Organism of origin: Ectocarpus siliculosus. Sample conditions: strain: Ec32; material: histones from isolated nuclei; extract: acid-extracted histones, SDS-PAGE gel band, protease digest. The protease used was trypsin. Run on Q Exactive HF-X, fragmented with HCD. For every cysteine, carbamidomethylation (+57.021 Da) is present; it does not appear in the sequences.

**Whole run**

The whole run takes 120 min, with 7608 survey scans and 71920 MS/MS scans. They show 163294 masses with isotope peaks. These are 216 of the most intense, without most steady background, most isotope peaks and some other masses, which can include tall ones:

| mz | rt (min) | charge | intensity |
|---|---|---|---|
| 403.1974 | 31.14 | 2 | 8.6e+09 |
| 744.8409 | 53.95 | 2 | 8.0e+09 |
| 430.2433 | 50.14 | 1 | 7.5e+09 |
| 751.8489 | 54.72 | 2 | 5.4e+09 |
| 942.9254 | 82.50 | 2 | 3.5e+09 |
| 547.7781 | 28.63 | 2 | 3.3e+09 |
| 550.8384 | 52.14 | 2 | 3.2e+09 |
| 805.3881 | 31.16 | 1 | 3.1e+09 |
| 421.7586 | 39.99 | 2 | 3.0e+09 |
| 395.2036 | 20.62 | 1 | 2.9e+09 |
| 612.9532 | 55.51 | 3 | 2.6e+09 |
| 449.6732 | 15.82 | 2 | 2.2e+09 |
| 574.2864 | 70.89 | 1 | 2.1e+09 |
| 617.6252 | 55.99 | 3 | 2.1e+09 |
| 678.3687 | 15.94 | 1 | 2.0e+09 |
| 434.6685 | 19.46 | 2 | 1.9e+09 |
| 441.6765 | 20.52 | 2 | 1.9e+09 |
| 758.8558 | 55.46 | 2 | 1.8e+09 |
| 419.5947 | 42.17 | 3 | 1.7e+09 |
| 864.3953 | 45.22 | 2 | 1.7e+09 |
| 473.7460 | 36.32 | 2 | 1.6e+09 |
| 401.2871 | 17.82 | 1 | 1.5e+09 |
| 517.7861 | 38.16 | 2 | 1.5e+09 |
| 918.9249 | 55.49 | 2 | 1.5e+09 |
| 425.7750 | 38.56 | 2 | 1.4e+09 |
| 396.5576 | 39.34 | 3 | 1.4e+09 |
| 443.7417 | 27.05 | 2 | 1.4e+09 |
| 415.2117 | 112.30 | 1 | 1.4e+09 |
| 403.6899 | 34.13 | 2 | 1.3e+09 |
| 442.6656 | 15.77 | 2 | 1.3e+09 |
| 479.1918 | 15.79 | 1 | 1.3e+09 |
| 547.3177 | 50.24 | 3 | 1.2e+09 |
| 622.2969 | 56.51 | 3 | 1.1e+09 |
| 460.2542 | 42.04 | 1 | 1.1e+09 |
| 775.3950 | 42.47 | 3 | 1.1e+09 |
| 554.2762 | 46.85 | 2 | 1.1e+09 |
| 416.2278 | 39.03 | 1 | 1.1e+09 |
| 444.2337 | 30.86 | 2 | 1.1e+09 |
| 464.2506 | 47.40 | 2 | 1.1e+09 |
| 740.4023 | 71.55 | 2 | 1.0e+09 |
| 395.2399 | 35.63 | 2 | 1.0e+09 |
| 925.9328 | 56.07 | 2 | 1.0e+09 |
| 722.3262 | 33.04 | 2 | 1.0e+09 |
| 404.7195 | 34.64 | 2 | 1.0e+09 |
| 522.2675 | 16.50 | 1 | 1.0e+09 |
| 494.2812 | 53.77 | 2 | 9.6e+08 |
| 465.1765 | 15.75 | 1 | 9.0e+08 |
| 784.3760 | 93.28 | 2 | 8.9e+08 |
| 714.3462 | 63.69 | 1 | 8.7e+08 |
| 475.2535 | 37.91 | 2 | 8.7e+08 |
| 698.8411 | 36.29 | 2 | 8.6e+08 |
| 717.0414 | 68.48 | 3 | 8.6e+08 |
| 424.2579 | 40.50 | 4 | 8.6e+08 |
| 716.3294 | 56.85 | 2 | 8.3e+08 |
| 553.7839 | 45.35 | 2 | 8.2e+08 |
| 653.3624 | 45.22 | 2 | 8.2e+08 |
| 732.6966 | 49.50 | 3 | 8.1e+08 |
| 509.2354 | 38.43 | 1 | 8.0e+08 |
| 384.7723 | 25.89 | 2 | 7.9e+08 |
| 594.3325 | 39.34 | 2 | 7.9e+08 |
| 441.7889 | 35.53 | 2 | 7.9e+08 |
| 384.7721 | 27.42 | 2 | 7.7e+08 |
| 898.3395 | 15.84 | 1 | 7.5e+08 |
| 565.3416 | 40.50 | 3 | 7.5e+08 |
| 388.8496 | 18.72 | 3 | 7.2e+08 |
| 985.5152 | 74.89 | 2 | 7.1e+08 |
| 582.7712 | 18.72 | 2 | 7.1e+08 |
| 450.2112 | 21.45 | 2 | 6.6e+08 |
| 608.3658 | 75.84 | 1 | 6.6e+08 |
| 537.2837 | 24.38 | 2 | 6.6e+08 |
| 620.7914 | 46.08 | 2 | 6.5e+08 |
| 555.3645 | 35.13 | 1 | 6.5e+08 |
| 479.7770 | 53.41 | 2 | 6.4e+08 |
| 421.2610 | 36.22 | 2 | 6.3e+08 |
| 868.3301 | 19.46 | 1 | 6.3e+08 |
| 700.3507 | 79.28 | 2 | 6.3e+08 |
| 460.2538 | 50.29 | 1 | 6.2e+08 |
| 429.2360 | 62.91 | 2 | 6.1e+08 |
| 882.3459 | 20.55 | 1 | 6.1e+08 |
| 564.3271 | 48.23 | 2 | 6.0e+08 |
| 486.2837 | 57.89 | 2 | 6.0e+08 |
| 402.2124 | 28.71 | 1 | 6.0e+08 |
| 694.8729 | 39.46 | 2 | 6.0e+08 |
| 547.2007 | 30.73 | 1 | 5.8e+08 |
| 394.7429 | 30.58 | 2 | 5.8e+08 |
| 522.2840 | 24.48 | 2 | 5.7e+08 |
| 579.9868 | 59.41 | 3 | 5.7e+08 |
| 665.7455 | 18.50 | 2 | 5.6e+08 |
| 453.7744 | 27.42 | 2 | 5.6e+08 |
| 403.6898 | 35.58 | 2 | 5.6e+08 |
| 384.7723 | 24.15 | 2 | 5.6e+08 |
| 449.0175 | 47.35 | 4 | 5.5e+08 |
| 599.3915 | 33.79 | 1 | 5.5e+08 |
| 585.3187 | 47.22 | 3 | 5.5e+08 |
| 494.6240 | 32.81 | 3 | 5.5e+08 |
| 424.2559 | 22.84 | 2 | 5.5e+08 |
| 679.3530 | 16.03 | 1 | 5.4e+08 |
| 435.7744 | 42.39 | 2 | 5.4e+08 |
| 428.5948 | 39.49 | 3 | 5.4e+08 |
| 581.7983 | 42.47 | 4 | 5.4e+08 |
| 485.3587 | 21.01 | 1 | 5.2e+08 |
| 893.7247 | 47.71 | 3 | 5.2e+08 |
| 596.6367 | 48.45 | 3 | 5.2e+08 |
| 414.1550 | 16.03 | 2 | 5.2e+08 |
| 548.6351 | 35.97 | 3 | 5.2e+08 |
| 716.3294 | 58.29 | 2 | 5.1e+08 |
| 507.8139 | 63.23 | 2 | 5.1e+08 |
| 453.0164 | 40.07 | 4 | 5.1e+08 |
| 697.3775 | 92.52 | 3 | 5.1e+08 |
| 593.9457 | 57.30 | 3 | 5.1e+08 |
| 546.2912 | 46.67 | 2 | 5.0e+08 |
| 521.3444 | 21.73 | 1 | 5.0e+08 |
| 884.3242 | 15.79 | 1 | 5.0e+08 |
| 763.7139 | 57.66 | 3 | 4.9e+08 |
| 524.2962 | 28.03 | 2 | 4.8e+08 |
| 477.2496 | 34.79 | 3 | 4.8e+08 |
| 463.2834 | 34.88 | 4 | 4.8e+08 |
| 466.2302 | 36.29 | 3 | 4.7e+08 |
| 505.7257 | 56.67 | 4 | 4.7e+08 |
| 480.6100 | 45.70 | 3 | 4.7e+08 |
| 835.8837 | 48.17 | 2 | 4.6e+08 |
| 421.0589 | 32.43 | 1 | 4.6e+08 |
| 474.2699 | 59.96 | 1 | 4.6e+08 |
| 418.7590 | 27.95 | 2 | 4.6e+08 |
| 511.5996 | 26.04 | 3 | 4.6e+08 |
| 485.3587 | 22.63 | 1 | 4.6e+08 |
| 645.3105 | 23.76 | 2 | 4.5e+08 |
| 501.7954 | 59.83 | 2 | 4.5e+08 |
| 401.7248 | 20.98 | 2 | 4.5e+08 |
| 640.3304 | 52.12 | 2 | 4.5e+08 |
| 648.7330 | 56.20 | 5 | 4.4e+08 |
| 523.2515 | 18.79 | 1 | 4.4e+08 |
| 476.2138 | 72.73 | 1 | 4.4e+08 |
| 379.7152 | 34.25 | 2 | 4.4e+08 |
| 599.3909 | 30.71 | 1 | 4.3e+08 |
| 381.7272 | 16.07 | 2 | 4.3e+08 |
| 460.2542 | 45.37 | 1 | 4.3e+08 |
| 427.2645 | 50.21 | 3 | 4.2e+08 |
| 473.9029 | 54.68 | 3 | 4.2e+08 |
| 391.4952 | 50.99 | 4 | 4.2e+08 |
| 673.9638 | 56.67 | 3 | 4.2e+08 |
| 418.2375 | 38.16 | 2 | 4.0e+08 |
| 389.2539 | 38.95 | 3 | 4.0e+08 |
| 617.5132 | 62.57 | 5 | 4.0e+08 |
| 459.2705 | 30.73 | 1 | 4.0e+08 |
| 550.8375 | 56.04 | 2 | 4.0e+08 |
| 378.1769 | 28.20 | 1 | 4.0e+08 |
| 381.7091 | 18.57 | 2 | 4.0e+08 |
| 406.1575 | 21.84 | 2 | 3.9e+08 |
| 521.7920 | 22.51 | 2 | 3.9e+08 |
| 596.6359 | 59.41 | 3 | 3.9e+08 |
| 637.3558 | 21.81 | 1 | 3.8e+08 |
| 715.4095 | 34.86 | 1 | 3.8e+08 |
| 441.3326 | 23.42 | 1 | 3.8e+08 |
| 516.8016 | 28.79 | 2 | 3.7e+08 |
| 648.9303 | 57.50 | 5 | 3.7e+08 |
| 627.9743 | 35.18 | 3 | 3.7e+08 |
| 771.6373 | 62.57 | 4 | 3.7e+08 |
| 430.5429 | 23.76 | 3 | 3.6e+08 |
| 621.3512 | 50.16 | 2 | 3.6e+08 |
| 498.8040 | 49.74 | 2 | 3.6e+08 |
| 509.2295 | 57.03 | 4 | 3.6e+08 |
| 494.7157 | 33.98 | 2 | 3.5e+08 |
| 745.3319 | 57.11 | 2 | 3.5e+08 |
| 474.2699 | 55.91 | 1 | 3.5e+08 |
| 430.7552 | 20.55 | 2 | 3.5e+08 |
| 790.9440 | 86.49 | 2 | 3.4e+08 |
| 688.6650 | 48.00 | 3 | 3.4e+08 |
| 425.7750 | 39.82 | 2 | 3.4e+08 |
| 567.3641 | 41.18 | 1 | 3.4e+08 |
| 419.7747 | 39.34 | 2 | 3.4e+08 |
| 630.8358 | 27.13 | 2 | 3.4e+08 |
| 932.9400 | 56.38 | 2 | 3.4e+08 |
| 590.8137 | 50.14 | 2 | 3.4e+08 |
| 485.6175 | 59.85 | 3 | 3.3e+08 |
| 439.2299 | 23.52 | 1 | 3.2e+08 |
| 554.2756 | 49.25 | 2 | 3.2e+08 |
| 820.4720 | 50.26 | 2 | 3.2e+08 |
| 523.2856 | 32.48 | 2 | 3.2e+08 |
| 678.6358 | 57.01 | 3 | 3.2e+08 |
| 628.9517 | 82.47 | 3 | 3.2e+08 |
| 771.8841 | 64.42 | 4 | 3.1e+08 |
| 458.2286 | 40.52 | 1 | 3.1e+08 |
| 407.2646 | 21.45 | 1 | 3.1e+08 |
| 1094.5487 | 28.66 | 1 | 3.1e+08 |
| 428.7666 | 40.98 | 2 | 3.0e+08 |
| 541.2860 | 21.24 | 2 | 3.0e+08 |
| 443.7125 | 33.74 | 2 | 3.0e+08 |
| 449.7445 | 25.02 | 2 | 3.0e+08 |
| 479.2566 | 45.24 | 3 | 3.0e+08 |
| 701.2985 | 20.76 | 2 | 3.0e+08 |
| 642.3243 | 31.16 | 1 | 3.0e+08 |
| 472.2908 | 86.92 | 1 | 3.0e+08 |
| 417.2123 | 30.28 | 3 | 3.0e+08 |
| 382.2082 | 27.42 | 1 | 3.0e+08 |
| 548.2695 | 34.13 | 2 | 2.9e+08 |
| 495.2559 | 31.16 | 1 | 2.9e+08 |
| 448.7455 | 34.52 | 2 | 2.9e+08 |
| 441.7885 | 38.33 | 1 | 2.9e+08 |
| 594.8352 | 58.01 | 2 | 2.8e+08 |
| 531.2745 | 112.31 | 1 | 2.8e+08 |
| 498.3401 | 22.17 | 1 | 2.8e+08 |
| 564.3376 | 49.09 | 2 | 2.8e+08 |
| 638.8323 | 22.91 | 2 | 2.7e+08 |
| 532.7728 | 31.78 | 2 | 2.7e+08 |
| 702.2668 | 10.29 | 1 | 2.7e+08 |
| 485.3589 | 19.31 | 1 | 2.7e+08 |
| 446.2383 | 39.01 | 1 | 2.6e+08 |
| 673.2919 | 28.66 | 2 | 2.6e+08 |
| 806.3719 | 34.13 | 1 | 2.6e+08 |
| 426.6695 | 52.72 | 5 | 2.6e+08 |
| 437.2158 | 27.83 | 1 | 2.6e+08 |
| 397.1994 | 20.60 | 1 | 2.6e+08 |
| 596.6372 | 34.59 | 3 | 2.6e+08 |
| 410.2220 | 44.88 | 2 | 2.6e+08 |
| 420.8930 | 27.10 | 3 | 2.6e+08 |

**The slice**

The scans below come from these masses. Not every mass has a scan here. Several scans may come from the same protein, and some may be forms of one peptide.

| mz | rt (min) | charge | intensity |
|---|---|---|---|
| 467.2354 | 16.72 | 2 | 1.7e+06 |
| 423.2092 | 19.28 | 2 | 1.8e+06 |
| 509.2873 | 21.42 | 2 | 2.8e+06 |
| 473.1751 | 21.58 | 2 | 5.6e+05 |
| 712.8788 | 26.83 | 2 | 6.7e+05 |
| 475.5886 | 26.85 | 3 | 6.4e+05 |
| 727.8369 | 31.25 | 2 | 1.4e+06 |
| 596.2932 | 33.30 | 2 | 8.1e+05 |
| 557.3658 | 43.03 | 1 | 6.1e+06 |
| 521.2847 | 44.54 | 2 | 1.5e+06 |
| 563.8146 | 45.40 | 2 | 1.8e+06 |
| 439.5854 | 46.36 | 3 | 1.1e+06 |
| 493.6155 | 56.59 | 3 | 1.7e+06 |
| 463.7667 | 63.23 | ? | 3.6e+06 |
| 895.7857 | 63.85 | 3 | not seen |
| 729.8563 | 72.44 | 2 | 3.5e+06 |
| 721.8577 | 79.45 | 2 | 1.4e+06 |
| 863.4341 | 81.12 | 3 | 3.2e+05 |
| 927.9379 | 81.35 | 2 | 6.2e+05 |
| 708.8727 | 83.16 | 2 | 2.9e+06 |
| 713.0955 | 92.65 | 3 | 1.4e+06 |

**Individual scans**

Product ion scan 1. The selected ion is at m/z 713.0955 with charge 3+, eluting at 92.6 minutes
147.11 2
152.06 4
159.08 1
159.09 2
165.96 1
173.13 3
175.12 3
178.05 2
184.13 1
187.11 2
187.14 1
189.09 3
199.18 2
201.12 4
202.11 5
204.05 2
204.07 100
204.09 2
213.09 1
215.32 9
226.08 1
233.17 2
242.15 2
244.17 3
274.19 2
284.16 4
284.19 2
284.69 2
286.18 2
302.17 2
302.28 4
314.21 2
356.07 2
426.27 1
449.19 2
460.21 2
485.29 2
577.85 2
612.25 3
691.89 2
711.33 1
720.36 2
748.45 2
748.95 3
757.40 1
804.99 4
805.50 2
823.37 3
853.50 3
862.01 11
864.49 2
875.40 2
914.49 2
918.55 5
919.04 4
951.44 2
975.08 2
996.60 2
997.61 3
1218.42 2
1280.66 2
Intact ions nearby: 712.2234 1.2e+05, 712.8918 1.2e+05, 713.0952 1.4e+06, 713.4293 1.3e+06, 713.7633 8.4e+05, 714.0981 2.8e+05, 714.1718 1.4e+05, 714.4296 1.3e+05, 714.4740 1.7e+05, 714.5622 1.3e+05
Labelled peaks:
mz,ion
175.12,y1
189.09,b2
274.19,y2
284.16,b3-H2O
302.17,b3
577.85,y10 2+
691.89,y12 2+
748.45,y13 2+
748.95,y13 2+ isotope
757.40,y7
804.99,y14 2+
853.50,y15-NH3 2+
862.01,y15 2+
918.55,y16 2+
975.08,y17 2+
Sequence: STLLNLILDKLRPLSGEVR
Conf.: 0.90
Next best: nothing close

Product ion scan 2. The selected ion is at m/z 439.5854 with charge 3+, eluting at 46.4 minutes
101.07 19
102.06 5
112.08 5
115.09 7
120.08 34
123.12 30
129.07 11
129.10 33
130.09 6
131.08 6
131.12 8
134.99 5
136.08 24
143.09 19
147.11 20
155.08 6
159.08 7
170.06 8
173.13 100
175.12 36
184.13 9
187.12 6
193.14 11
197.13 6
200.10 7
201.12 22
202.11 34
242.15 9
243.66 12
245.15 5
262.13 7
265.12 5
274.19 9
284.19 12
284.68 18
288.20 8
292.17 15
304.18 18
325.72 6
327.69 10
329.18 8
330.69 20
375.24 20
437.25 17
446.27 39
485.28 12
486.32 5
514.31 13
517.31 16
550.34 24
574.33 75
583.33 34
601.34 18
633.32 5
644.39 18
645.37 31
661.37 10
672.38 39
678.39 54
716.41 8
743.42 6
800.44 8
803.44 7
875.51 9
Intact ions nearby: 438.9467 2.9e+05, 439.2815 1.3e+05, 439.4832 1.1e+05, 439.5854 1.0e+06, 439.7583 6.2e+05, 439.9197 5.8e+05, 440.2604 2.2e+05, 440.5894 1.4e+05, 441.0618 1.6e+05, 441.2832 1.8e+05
Labelled peaks: none made
Sequence: no peptide assigned

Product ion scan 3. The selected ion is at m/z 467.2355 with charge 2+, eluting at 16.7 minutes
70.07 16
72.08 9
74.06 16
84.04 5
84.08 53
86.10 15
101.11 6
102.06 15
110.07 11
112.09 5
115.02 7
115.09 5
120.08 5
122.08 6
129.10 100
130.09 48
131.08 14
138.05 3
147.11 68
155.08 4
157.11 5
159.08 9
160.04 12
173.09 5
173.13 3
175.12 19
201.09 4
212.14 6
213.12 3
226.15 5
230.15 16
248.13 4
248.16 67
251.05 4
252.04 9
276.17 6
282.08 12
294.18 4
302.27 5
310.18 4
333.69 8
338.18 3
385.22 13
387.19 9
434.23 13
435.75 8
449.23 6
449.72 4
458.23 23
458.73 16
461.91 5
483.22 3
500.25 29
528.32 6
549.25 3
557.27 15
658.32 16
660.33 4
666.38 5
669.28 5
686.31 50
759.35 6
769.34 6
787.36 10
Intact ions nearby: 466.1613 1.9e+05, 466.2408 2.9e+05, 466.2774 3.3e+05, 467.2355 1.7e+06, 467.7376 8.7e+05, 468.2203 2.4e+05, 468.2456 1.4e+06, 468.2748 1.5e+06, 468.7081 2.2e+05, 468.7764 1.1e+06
Labelled peaks:
mz,ion
74.06,immonium T
84.04,immonium E-H2O
84.08,immonium K-NH3
86.10,immonium L/I
101.11,immonium K
102.06,immonium E
112.09,immonium R-NH3
129.10,y1-H2O
130.09,y1-NH3
147.11,y1
230.15,y2-H2O
248.16,y2
385.22,b3
434.23,y4
458.23,precursor-H2O 2+
458.73,precursor-NH3 2+
483.22,b4-NH3
500.25,b4
549.25,y5
557.27,b5
658.32,a6
669.28,b6-NH3
686.31,b6
759.35,y7-H2O
769.34,b7-H2O
787.36,b7
Sequence: RLDDGETK
Conf.: 0.99
Next best: nothing close

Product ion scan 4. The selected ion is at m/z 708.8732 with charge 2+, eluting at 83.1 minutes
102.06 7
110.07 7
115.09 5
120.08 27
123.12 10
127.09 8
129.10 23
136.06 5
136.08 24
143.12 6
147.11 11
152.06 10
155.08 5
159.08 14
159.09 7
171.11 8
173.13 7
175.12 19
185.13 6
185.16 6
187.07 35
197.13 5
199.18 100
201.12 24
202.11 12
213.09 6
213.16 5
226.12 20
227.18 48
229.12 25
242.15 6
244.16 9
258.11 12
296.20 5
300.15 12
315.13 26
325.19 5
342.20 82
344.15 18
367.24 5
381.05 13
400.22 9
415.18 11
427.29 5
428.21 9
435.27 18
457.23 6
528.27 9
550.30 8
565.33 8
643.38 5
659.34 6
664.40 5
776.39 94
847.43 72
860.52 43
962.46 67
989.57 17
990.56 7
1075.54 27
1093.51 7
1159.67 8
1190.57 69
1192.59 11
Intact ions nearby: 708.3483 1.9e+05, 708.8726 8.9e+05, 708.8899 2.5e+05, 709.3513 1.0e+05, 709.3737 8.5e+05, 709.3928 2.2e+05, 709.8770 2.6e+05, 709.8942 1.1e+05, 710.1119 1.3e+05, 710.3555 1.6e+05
Labelled peaks:
mz,ion
102.06,immonium E
120.08,immonium F
175.12,y1
199.18,a2
201.12,internal-LD-CO
227.18,b2
229.12,internal-LD
300.15,internal-LDA
342.20,b3
344.15,internal-DLD
415.18,internal-DLDA
435.27,y3
457.23,internal-LDLD
550.30,y4
776.39,y6
847.43,y7
962.46,y8
1075.54,y9
1190.57,y10
Sequence: LLDLDAPEDFIR
Conf.: 0.99
Next best: nothing close
Probable second peptide in the scan: DAAGLEPVVAYLAK (2+, m/z 708.89): y1 147.11, b2 187.07, b3 258.11, b4 315.13, b5 428.21, y5 565.33, y6 664.40, y8 860.52, y9 989.57, y11 1159.67

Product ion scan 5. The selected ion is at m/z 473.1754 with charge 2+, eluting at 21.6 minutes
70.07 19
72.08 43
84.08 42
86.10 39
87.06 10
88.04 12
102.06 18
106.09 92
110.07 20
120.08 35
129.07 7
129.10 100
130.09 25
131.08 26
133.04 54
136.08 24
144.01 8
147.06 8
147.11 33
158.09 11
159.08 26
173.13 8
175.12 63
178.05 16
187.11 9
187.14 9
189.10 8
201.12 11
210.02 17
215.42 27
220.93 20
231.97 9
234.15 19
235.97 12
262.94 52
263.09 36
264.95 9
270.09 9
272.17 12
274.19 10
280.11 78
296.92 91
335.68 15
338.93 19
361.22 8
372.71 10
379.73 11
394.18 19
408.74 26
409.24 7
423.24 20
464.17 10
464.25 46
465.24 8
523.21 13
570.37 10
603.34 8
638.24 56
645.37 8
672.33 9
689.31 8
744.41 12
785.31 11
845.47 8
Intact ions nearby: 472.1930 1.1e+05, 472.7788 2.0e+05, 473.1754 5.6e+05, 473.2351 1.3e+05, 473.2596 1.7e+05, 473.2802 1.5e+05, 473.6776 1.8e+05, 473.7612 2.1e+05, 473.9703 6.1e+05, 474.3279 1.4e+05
Labelled peaks:
mz,ion
84.08,immonium K-NH3
88.04,immonium D
102.06,immonium E
120.08,immonium F
129.10,y1-H2O
130.09,y1-NH3
133.04,a1
147.11,y1
234.15,y2
280.11,a2
394.18,y3
464.17,precursor-H2O 2+
523.21,y4
638.24,y5
785.31,y6
Sequence: CFDECSK
Conf.: 0.99
Next best: nothing close

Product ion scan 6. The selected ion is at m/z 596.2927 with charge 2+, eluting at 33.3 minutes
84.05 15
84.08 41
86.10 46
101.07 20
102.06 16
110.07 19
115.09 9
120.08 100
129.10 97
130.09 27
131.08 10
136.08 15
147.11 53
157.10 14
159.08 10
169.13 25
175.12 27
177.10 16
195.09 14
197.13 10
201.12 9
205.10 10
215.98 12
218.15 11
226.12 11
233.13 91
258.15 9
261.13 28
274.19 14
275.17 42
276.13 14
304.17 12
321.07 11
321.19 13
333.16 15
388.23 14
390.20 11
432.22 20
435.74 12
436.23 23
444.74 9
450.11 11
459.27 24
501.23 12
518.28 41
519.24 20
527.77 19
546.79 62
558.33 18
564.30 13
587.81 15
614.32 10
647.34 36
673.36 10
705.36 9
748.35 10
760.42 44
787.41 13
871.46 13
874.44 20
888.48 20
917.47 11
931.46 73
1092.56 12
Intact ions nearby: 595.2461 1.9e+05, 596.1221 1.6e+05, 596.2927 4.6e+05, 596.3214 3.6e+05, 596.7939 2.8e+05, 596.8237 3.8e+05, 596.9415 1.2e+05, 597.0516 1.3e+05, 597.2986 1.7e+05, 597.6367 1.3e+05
Labelled peaks:
mz,ion
86.10,immonium L/I
175.12,y1
197.13,b2-CH4SO
233.13,a2
258.15,internal-LGS
261.13,b2
388.23,y4
459.27,y5
558.33,y6
564.30,precursor-CH4SO 2+
673.36,y7
787.41,y8
874.44,y9
931.46,y10
Sequence: M[+15.9949]LGSNDVAAAAR
Conf.: 0.99
Next best: nothing close

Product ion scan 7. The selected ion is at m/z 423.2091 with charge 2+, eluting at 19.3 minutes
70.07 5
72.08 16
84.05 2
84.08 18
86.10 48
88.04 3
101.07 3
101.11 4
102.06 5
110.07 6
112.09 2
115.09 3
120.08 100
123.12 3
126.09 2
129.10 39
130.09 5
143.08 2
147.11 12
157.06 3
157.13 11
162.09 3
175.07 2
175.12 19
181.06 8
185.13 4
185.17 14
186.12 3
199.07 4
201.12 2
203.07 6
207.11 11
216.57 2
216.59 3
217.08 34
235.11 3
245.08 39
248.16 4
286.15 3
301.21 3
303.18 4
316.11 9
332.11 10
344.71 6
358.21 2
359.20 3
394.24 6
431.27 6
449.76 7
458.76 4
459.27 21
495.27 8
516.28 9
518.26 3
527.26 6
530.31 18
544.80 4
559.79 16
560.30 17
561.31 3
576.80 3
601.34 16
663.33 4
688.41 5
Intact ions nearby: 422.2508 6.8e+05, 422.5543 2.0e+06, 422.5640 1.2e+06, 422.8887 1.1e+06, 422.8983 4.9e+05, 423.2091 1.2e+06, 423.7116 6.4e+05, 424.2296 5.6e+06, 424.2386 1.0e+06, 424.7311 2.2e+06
Labelled peaks:
mz,ion
72.08,immonium V
84.05,immonium E-H2O
88.04,a1
101.07,immonium Q
102.06,immonium E
112.09,immonium R-NH3
175.12,y1
217.08,a2
245.08,b2
286.15,y2-NH3
303.18,y2
316.11,b3
459.27,y4
530.31,y5
601.34,y6
Sequence: DEAAGVQR
Conf.: 0.98
Next best: nothing close

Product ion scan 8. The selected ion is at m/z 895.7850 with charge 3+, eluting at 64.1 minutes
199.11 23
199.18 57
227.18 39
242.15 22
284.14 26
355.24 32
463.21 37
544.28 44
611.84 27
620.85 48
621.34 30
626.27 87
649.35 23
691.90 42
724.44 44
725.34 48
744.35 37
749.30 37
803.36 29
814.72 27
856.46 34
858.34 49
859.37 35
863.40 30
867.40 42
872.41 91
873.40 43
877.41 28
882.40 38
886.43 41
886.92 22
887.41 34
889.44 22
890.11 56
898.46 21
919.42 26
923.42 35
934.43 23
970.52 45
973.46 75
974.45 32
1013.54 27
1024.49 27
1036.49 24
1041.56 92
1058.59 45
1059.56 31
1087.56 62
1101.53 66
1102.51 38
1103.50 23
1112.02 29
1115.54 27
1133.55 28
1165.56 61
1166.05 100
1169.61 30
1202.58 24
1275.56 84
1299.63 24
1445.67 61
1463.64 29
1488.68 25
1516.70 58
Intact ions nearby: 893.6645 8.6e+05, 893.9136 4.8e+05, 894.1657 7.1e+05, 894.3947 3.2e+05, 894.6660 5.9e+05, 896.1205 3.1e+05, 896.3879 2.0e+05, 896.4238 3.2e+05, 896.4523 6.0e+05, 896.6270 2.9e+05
Labelled peaks:
mz,ion
199.18,a2
227.18,b2
355.24,b3
621.34,b5-NH3
744.35,y15 2+
867.40,y17 2+
889.44,precursor-H2O 3+
898.46,y9
1165.56,y22 2+
1299.63,y13
Sequence: LLQPWLEAM[+15.9949]VSTGNTETATHNAVGK via the M+1 peak
Conf.: 0.75
Next best: nothing close

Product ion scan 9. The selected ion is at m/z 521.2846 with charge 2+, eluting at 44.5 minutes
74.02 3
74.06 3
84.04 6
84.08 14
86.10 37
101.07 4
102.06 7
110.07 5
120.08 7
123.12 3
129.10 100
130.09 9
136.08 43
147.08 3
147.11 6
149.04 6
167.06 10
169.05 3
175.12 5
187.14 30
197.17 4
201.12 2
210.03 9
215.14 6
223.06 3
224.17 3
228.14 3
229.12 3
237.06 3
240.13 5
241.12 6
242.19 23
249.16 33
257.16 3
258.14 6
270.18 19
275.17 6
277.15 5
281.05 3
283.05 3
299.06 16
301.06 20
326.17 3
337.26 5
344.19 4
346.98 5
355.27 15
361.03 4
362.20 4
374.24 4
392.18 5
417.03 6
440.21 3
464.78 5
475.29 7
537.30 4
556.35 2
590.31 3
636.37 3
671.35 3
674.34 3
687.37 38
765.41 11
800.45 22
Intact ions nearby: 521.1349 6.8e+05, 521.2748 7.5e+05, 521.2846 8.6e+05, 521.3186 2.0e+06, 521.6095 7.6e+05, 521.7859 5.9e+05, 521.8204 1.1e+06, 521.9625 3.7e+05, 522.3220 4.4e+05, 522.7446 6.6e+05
Labelled peaks:
mz,ion
84.04,immonium E-H2O
84.08,immonium K-NH3
86.10,immonium L/I
101.07,immonium Q
102.06,immonium E
129.10,y1-H2O
130.09,y1-NH3
136.08,immonium Y
147.11,y1
249.16,a2
257.16,y2-H2O
258.14,y2-NH3
275.17,y2
277.15,b2
374.24,y3
392.18,internal-EVY
537.30,y4
636.37,y5
765.41,y6
Sequence: YIEVYVQK
Conf.: 0.99
Next best: nothing close

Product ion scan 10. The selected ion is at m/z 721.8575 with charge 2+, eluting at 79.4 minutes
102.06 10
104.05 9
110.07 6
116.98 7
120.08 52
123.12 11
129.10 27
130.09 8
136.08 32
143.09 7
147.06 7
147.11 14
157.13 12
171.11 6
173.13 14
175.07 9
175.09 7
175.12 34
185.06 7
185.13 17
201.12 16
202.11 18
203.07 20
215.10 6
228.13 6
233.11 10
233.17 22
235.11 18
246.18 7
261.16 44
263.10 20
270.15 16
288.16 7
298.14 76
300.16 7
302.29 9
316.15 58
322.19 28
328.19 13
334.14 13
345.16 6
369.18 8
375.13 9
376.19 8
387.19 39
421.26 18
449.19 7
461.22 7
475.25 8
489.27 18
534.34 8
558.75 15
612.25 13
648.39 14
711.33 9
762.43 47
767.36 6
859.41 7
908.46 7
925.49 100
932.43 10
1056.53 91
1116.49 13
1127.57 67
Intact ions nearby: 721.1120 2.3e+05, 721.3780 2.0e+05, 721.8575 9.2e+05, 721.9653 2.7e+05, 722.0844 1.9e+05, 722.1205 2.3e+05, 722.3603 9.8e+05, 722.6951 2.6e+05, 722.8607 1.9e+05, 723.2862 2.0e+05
Labelled peaks:
mz,ion
104.05,immonium M
120.08,immonium F
136.08,immonium Y
157.13,internal-LA-CO
173.13,internal-SL-CO
175.07,a2
175.12,y1
185.06,b2-H2O
185.13,internal-LA
201.12,internal-SL
203.07,b2
228.13,internal-NL
288.16,a3
298.14,b3-H2O
316.15,b3
322.19,y2
369.18,b4-H2O
387.19,b4
421.26,y3
534.34,y4
648.39,y5
762.43,y6
908.46,y7-NH3
925.49,y7
1056.53,y8
1127.57,y9
Sequence: DSLAMYNNLVFR
Conf.: 0.99
Next best: nothing close

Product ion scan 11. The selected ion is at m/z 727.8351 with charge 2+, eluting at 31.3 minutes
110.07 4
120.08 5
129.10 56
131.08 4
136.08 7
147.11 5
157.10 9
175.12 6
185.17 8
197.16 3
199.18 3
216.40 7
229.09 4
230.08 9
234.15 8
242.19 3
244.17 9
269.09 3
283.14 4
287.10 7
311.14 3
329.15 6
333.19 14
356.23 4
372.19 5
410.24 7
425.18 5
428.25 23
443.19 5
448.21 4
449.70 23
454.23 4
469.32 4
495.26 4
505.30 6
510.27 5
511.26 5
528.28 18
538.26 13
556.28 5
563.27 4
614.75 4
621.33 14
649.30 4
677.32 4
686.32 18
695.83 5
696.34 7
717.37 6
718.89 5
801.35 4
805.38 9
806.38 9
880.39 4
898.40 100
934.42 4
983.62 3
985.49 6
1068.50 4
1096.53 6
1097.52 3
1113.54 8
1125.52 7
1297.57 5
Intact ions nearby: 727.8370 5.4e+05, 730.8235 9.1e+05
Labelled peaks:
mz,ion
175.12,y1
199.18,a2
614.75,y10 2+
649.30,b5
677.32,y6
695.83,precursor-CH4SO 2+
806.38,y7
934.42,y8
Sequence: LLM[+15.9949]M[+15.9949]QESDVNSR
Conf.: 0.80
Next best: GVGDLSQADYDWK via the M+1 peak (0.05)
More than one peptide fits the precursor and some of the fragments.

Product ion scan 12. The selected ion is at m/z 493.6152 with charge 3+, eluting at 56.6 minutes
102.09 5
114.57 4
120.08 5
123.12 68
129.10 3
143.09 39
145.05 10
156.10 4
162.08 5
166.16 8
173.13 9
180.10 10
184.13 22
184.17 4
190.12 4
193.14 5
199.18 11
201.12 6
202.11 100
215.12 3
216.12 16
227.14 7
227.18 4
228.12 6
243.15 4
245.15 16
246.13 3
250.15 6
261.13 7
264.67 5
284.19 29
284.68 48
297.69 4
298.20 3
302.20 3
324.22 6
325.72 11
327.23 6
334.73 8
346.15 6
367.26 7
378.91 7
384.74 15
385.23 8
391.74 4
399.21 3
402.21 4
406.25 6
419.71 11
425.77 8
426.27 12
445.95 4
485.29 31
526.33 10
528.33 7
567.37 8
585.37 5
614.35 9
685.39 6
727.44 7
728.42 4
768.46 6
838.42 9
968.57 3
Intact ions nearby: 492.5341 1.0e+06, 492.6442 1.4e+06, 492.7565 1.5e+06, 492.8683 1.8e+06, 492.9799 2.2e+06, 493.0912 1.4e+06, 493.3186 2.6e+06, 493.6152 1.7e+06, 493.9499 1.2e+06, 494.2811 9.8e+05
Labelled peaks:
mz,ion
199.18,a2
227.18,b2
399.21,y3
419.71,y7 2+
838.42,y7
Sequence: LLTVLTPNLDHSR
Conf.: 0.85
Next best: nothing close

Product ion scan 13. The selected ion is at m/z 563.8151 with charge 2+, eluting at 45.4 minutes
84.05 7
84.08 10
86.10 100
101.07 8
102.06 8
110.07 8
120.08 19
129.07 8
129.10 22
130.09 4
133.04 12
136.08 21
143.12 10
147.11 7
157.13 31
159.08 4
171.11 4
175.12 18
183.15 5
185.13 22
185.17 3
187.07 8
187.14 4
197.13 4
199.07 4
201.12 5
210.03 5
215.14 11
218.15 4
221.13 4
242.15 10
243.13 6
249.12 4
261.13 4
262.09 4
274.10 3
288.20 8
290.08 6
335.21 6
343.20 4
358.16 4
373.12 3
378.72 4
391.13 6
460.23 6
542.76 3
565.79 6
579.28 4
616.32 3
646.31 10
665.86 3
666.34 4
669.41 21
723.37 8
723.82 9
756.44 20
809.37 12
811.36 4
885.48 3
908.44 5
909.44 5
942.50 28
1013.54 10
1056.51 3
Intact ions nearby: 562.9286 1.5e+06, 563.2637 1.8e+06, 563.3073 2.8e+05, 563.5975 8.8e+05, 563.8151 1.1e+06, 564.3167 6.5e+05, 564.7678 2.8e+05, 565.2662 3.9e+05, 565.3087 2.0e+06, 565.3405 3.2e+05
Labelled peaks:
mz,ion
84.05,immonium E-H2O
86.10,immonium L/I
101.07,internal-AG-CO
102.06,immonium E
129.07,internal-AG
143.12,internal-GL-CO
157.13,a2
159.08,internal-GE-CO
171.11,internal-GL
175.12,y1
185.13,b2
187.07,internal-GE
242.15,b3
274.10,internal-GES
288.20,y2
335.21,y6 2+
378.72,y7 2+
669.41,y6
756.44,y7
885.48,y8
942.50,y9
1013.54,y10
Sequence: LAGESPNGLLR
Conf.: 0.99
Next best: nothing close

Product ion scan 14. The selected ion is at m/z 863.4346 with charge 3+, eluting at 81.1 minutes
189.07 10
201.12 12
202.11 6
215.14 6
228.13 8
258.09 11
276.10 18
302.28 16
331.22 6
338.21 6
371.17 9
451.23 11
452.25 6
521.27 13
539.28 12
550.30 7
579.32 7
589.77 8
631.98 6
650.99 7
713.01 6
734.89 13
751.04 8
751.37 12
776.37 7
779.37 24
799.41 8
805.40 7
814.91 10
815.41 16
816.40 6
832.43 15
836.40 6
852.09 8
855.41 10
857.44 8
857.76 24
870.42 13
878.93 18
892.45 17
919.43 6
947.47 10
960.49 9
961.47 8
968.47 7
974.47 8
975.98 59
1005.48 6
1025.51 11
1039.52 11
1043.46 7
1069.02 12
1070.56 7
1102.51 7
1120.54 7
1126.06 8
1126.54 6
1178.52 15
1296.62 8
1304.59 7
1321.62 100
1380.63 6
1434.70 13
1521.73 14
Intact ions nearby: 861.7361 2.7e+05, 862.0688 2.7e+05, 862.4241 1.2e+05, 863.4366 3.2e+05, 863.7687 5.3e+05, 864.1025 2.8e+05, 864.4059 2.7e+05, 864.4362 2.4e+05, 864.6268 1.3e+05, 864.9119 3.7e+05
Labelled peaks:
mz,ion
331.22,y2
338.21,b3
452.25,b4
521.27,b5-H2O
539.28,b5
579.32,y9 2+
734.89,y12 2+
751.04,y19 3+
751.37,y19 3+ isotope
799.41,y6-NH3
814.91,y13 2+
815.41,b8-NH3
832.43,b8
857.44,precursor-H2O 3+
857.76,precursor-NH3 3+
870.42,y14-NH3 2+
878.93,y14 2+
947.47,y15 2+
960.49,b9
975.98,y16 2+
1025.51,y17 2+
1069.02,y18 2+
1102.51,b10-H2O
1120.54,b10
1126.06,y19 2+
Sequence: [-17.0265]-QLLNSVGHQCPVDELVEQVERR
Conf.: 0.90
Next best: nothing close

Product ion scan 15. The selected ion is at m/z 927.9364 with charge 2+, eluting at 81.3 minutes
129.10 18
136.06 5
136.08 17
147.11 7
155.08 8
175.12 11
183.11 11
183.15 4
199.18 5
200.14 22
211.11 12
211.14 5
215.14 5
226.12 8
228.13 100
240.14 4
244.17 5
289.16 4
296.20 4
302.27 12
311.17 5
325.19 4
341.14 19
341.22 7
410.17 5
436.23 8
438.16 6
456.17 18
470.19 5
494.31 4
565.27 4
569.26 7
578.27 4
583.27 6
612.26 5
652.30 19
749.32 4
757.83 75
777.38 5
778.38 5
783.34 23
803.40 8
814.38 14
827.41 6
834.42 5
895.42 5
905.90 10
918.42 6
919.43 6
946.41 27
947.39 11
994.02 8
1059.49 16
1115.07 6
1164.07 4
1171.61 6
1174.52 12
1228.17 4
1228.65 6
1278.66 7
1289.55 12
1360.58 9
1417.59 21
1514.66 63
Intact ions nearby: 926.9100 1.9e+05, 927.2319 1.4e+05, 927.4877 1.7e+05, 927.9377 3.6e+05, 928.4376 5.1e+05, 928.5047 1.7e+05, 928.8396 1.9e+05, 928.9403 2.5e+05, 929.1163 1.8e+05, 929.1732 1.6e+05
Labelled peaks:
mz,ion
136.08,immonium Y
155.08,internal-PG
175.12,y1
183.15,internal-LP-CO
200.14,a2
211.11,b2-NH3
211.14,internal-LP
226.12,internal-PGA
228.13,b2
289.16,y2
325.19,internal-NLP
341.14,internal-PGAD
341.22,b3
436.23,y3
456.17,internal-PGADD
565.27,y4
569.26,internal-PGADDL
652.30,y5
749.32,y13-NH3 2+
757.83,y13 2+
778.38,b8-H2O
783.34,y6
814.38,y14 2+
919.43,precursor-NH3 2+
946.41,y7
1059.49,y8
1174.52,y9
1289.55,y10
1360.58,y11
1417.59,y12
1514.66,y13
Sequence: LNLPGADDLYMSEFNR
Conf.: 0.99
Next best: nothing close

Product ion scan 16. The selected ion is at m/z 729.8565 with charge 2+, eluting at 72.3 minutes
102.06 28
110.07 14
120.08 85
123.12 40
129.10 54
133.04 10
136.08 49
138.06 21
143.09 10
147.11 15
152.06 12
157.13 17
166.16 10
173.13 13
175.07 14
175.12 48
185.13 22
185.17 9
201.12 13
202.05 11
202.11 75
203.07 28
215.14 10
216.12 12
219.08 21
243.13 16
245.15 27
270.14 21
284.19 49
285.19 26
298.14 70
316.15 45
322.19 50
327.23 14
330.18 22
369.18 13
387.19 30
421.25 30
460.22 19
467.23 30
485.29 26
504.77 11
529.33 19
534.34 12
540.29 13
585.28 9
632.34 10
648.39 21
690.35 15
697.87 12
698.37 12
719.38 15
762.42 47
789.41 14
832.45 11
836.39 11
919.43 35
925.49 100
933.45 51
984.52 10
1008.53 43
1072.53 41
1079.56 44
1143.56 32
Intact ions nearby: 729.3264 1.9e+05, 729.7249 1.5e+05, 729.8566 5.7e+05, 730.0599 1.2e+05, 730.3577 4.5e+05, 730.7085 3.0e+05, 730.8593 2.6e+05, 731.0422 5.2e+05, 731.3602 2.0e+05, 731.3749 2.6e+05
Against scan 10, the neutral mass is about 16.00 Da heavier. The peaks in common include that scan's b3, b4, y1, y2, y3, y4, y6 and y7. Moved by the same mass: that scan's y8 to 1072.53, y9 to 1143.56.
Labelled peaks:
mz,ion
120.08,immonium F
136.08,immonium Y
157.13,internal-LA-CO
173.13,internal-SL-CO
175.07,a2
175.12,y1
185.13,internal-LA
201.12,internal-SL
203.07,b2
219.08,internal-AM[+15.9949]
298.14,b3-H2O
316.15,b3
322.19,y2
369.18,b4-H2O
387.19,b4
421.25,y3
534.34,y4
762.42,y6
925.49,y7
1008.53,y8-CH4SO
1072.53,y8
1079.56,y9-CH4SO
1143.56,y9
Sequence: DSLAM[+15.9949]YNNLVFR
Conf.: 0.99
Next best: nothing close

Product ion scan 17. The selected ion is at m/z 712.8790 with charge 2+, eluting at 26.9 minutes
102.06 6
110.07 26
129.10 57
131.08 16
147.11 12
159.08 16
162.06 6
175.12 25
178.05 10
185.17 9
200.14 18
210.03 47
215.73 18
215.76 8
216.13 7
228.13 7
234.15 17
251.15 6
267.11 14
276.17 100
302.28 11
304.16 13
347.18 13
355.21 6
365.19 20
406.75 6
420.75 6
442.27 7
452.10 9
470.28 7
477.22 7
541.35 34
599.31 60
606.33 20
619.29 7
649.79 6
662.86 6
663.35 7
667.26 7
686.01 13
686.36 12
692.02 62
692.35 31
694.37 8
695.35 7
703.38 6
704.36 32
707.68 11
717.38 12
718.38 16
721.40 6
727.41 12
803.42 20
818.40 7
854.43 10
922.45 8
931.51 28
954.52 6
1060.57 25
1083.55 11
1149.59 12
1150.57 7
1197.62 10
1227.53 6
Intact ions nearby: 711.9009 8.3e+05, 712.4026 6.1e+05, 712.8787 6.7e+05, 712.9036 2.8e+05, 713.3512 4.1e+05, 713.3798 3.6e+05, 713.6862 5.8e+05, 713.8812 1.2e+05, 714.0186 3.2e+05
Labelled peaks:
mz,ion
102.06,immonium E
110.07,immonium H
175.12,y1
200.14,a2
228.13,b2
251.15,internal-LH
267.11,internal-HE
276.17,y2
347.18,b3-H2O
365.19,b3
599.31,y10 2+
686.36,y6-H2O
703.38,b6-H2O
704.36,y6
721.40,b6
803.42,y7
931.51,y8
1060.57,y9
1149.59,b10
1197.62,y10
Sequence: NLHEKVEAIDTR
Conf.: 0.99
Next best: nothing close

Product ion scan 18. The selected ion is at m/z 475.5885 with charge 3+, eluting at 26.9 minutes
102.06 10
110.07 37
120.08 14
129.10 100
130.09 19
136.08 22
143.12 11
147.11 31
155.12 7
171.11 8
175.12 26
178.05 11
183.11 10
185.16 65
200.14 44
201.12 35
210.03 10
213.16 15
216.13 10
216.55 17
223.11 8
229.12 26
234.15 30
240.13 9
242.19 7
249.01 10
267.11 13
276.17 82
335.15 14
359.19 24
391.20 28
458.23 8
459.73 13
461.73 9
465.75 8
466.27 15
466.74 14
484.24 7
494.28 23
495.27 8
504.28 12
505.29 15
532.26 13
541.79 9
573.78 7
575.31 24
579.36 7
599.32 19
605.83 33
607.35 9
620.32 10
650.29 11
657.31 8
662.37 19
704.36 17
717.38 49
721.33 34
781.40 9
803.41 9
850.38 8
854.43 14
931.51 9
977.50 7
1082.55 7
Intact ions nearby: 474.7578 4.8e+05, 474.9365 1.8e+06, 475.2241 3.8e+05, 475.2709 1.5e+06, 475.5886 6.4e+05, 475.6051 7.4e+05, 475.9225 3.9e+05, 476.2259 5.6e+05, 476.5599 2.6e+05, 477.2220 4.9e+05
Same neutral mass as scan 17, at another charge and at about the same time. Shared peaks include scan 17's y1, y2, y6, y7, y8 and y10 2+.
Labelled peaks:
mz,ion
102.06,immonium E
110.07,immonium H
175.12,y1
200.14,a2
276.17,y2
391.20,y3
466.27,y8 2+
504.28,y4
575.31,y5
599.32,y10 2+
704.36,y6
803.41,y7
931.51,y8
Sequence: NLHEKVEAIDTR
Conf.: 0.99
Next best: nothing close

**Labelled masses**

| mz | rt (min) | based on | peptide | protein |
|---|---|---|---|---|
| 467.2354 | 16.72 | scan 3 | RLDDGETK | Tim9 |
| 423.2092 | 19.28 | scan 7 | DEAAGVQR | Tim9 |
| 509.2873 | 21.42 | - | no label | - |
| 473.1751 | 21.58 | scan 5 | CFDECSK | Tim9 |
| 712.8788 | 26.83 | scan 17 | NLHEKVEAIDTR | CHC |
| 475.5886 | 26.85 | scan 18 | NLHEKVEAIDTR | CHC |
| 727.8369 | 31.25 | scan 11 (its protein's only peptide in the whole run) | LLM[+15.9949]M[+15.9949]QESDVNSR (uncertain) | U-box domain containing protein, expressed (D8LI69), if the peptide is right (rests on one peptide) |
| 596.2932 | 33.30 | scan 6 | M[+15.9949]LGSNDVAAAAR | CHC |
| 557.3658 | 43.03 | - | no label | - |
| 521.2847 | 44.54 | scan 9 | YIEVYVQK | CHC |
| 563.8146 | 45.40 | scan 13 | LAGESPNGLLR | CHC |
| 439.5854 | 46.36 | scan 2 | no label | - |
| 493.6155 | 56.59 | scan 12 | LLTVLTPNLDHSR | CHC |
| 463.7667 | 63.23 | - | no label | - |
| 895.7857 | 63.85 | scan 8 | LLQPWLEAM[+15.9949]VSTGNTETATHNAVGK via the M+1 peak (uncertain) | CHC, if the peptide is right |
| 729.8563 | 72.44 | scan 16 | DSLAM[+15.9949]YNNLVFR | Tim9 |
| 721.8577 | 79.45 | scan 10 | DSLAMYNNLVFR | Tim9 |
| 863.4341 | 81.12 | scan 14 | [-17.0265]-QLLNSVGHQCPVDELVEQVERR | CHC |
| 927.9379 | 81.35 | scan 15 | LNLPGADDLYMSEFNR | CHC |
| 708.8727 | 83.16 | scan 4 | LLDLDAPEDFIR | CHC |
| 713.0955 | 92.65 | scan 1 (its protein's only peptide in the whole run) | STLLNLILDKLRPLSGEVR | ABC transporter domain-containing protein (D8LTY8) (rests on one peptide) |

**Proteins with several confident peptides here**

- Scans 3, 5, 7, 10 and 16: 4 peptides of Mitochondrial import inner membrane translocase subunit (Tim9, D7G6I8). These scans cover residues 20-38, 44-51 and 81-88 of its 88 residues.
- Scans 4, 6, 9, 12, 13, 14, 15, 17 and 18: 8 peptides of Clathrin heavy chain (CHC, D7FWD1). These scans cover residues 344-382, 789-796, 809-842, 1407-1419 and 1591-1602 of its 1699 residues. Scan 8 may belong here too.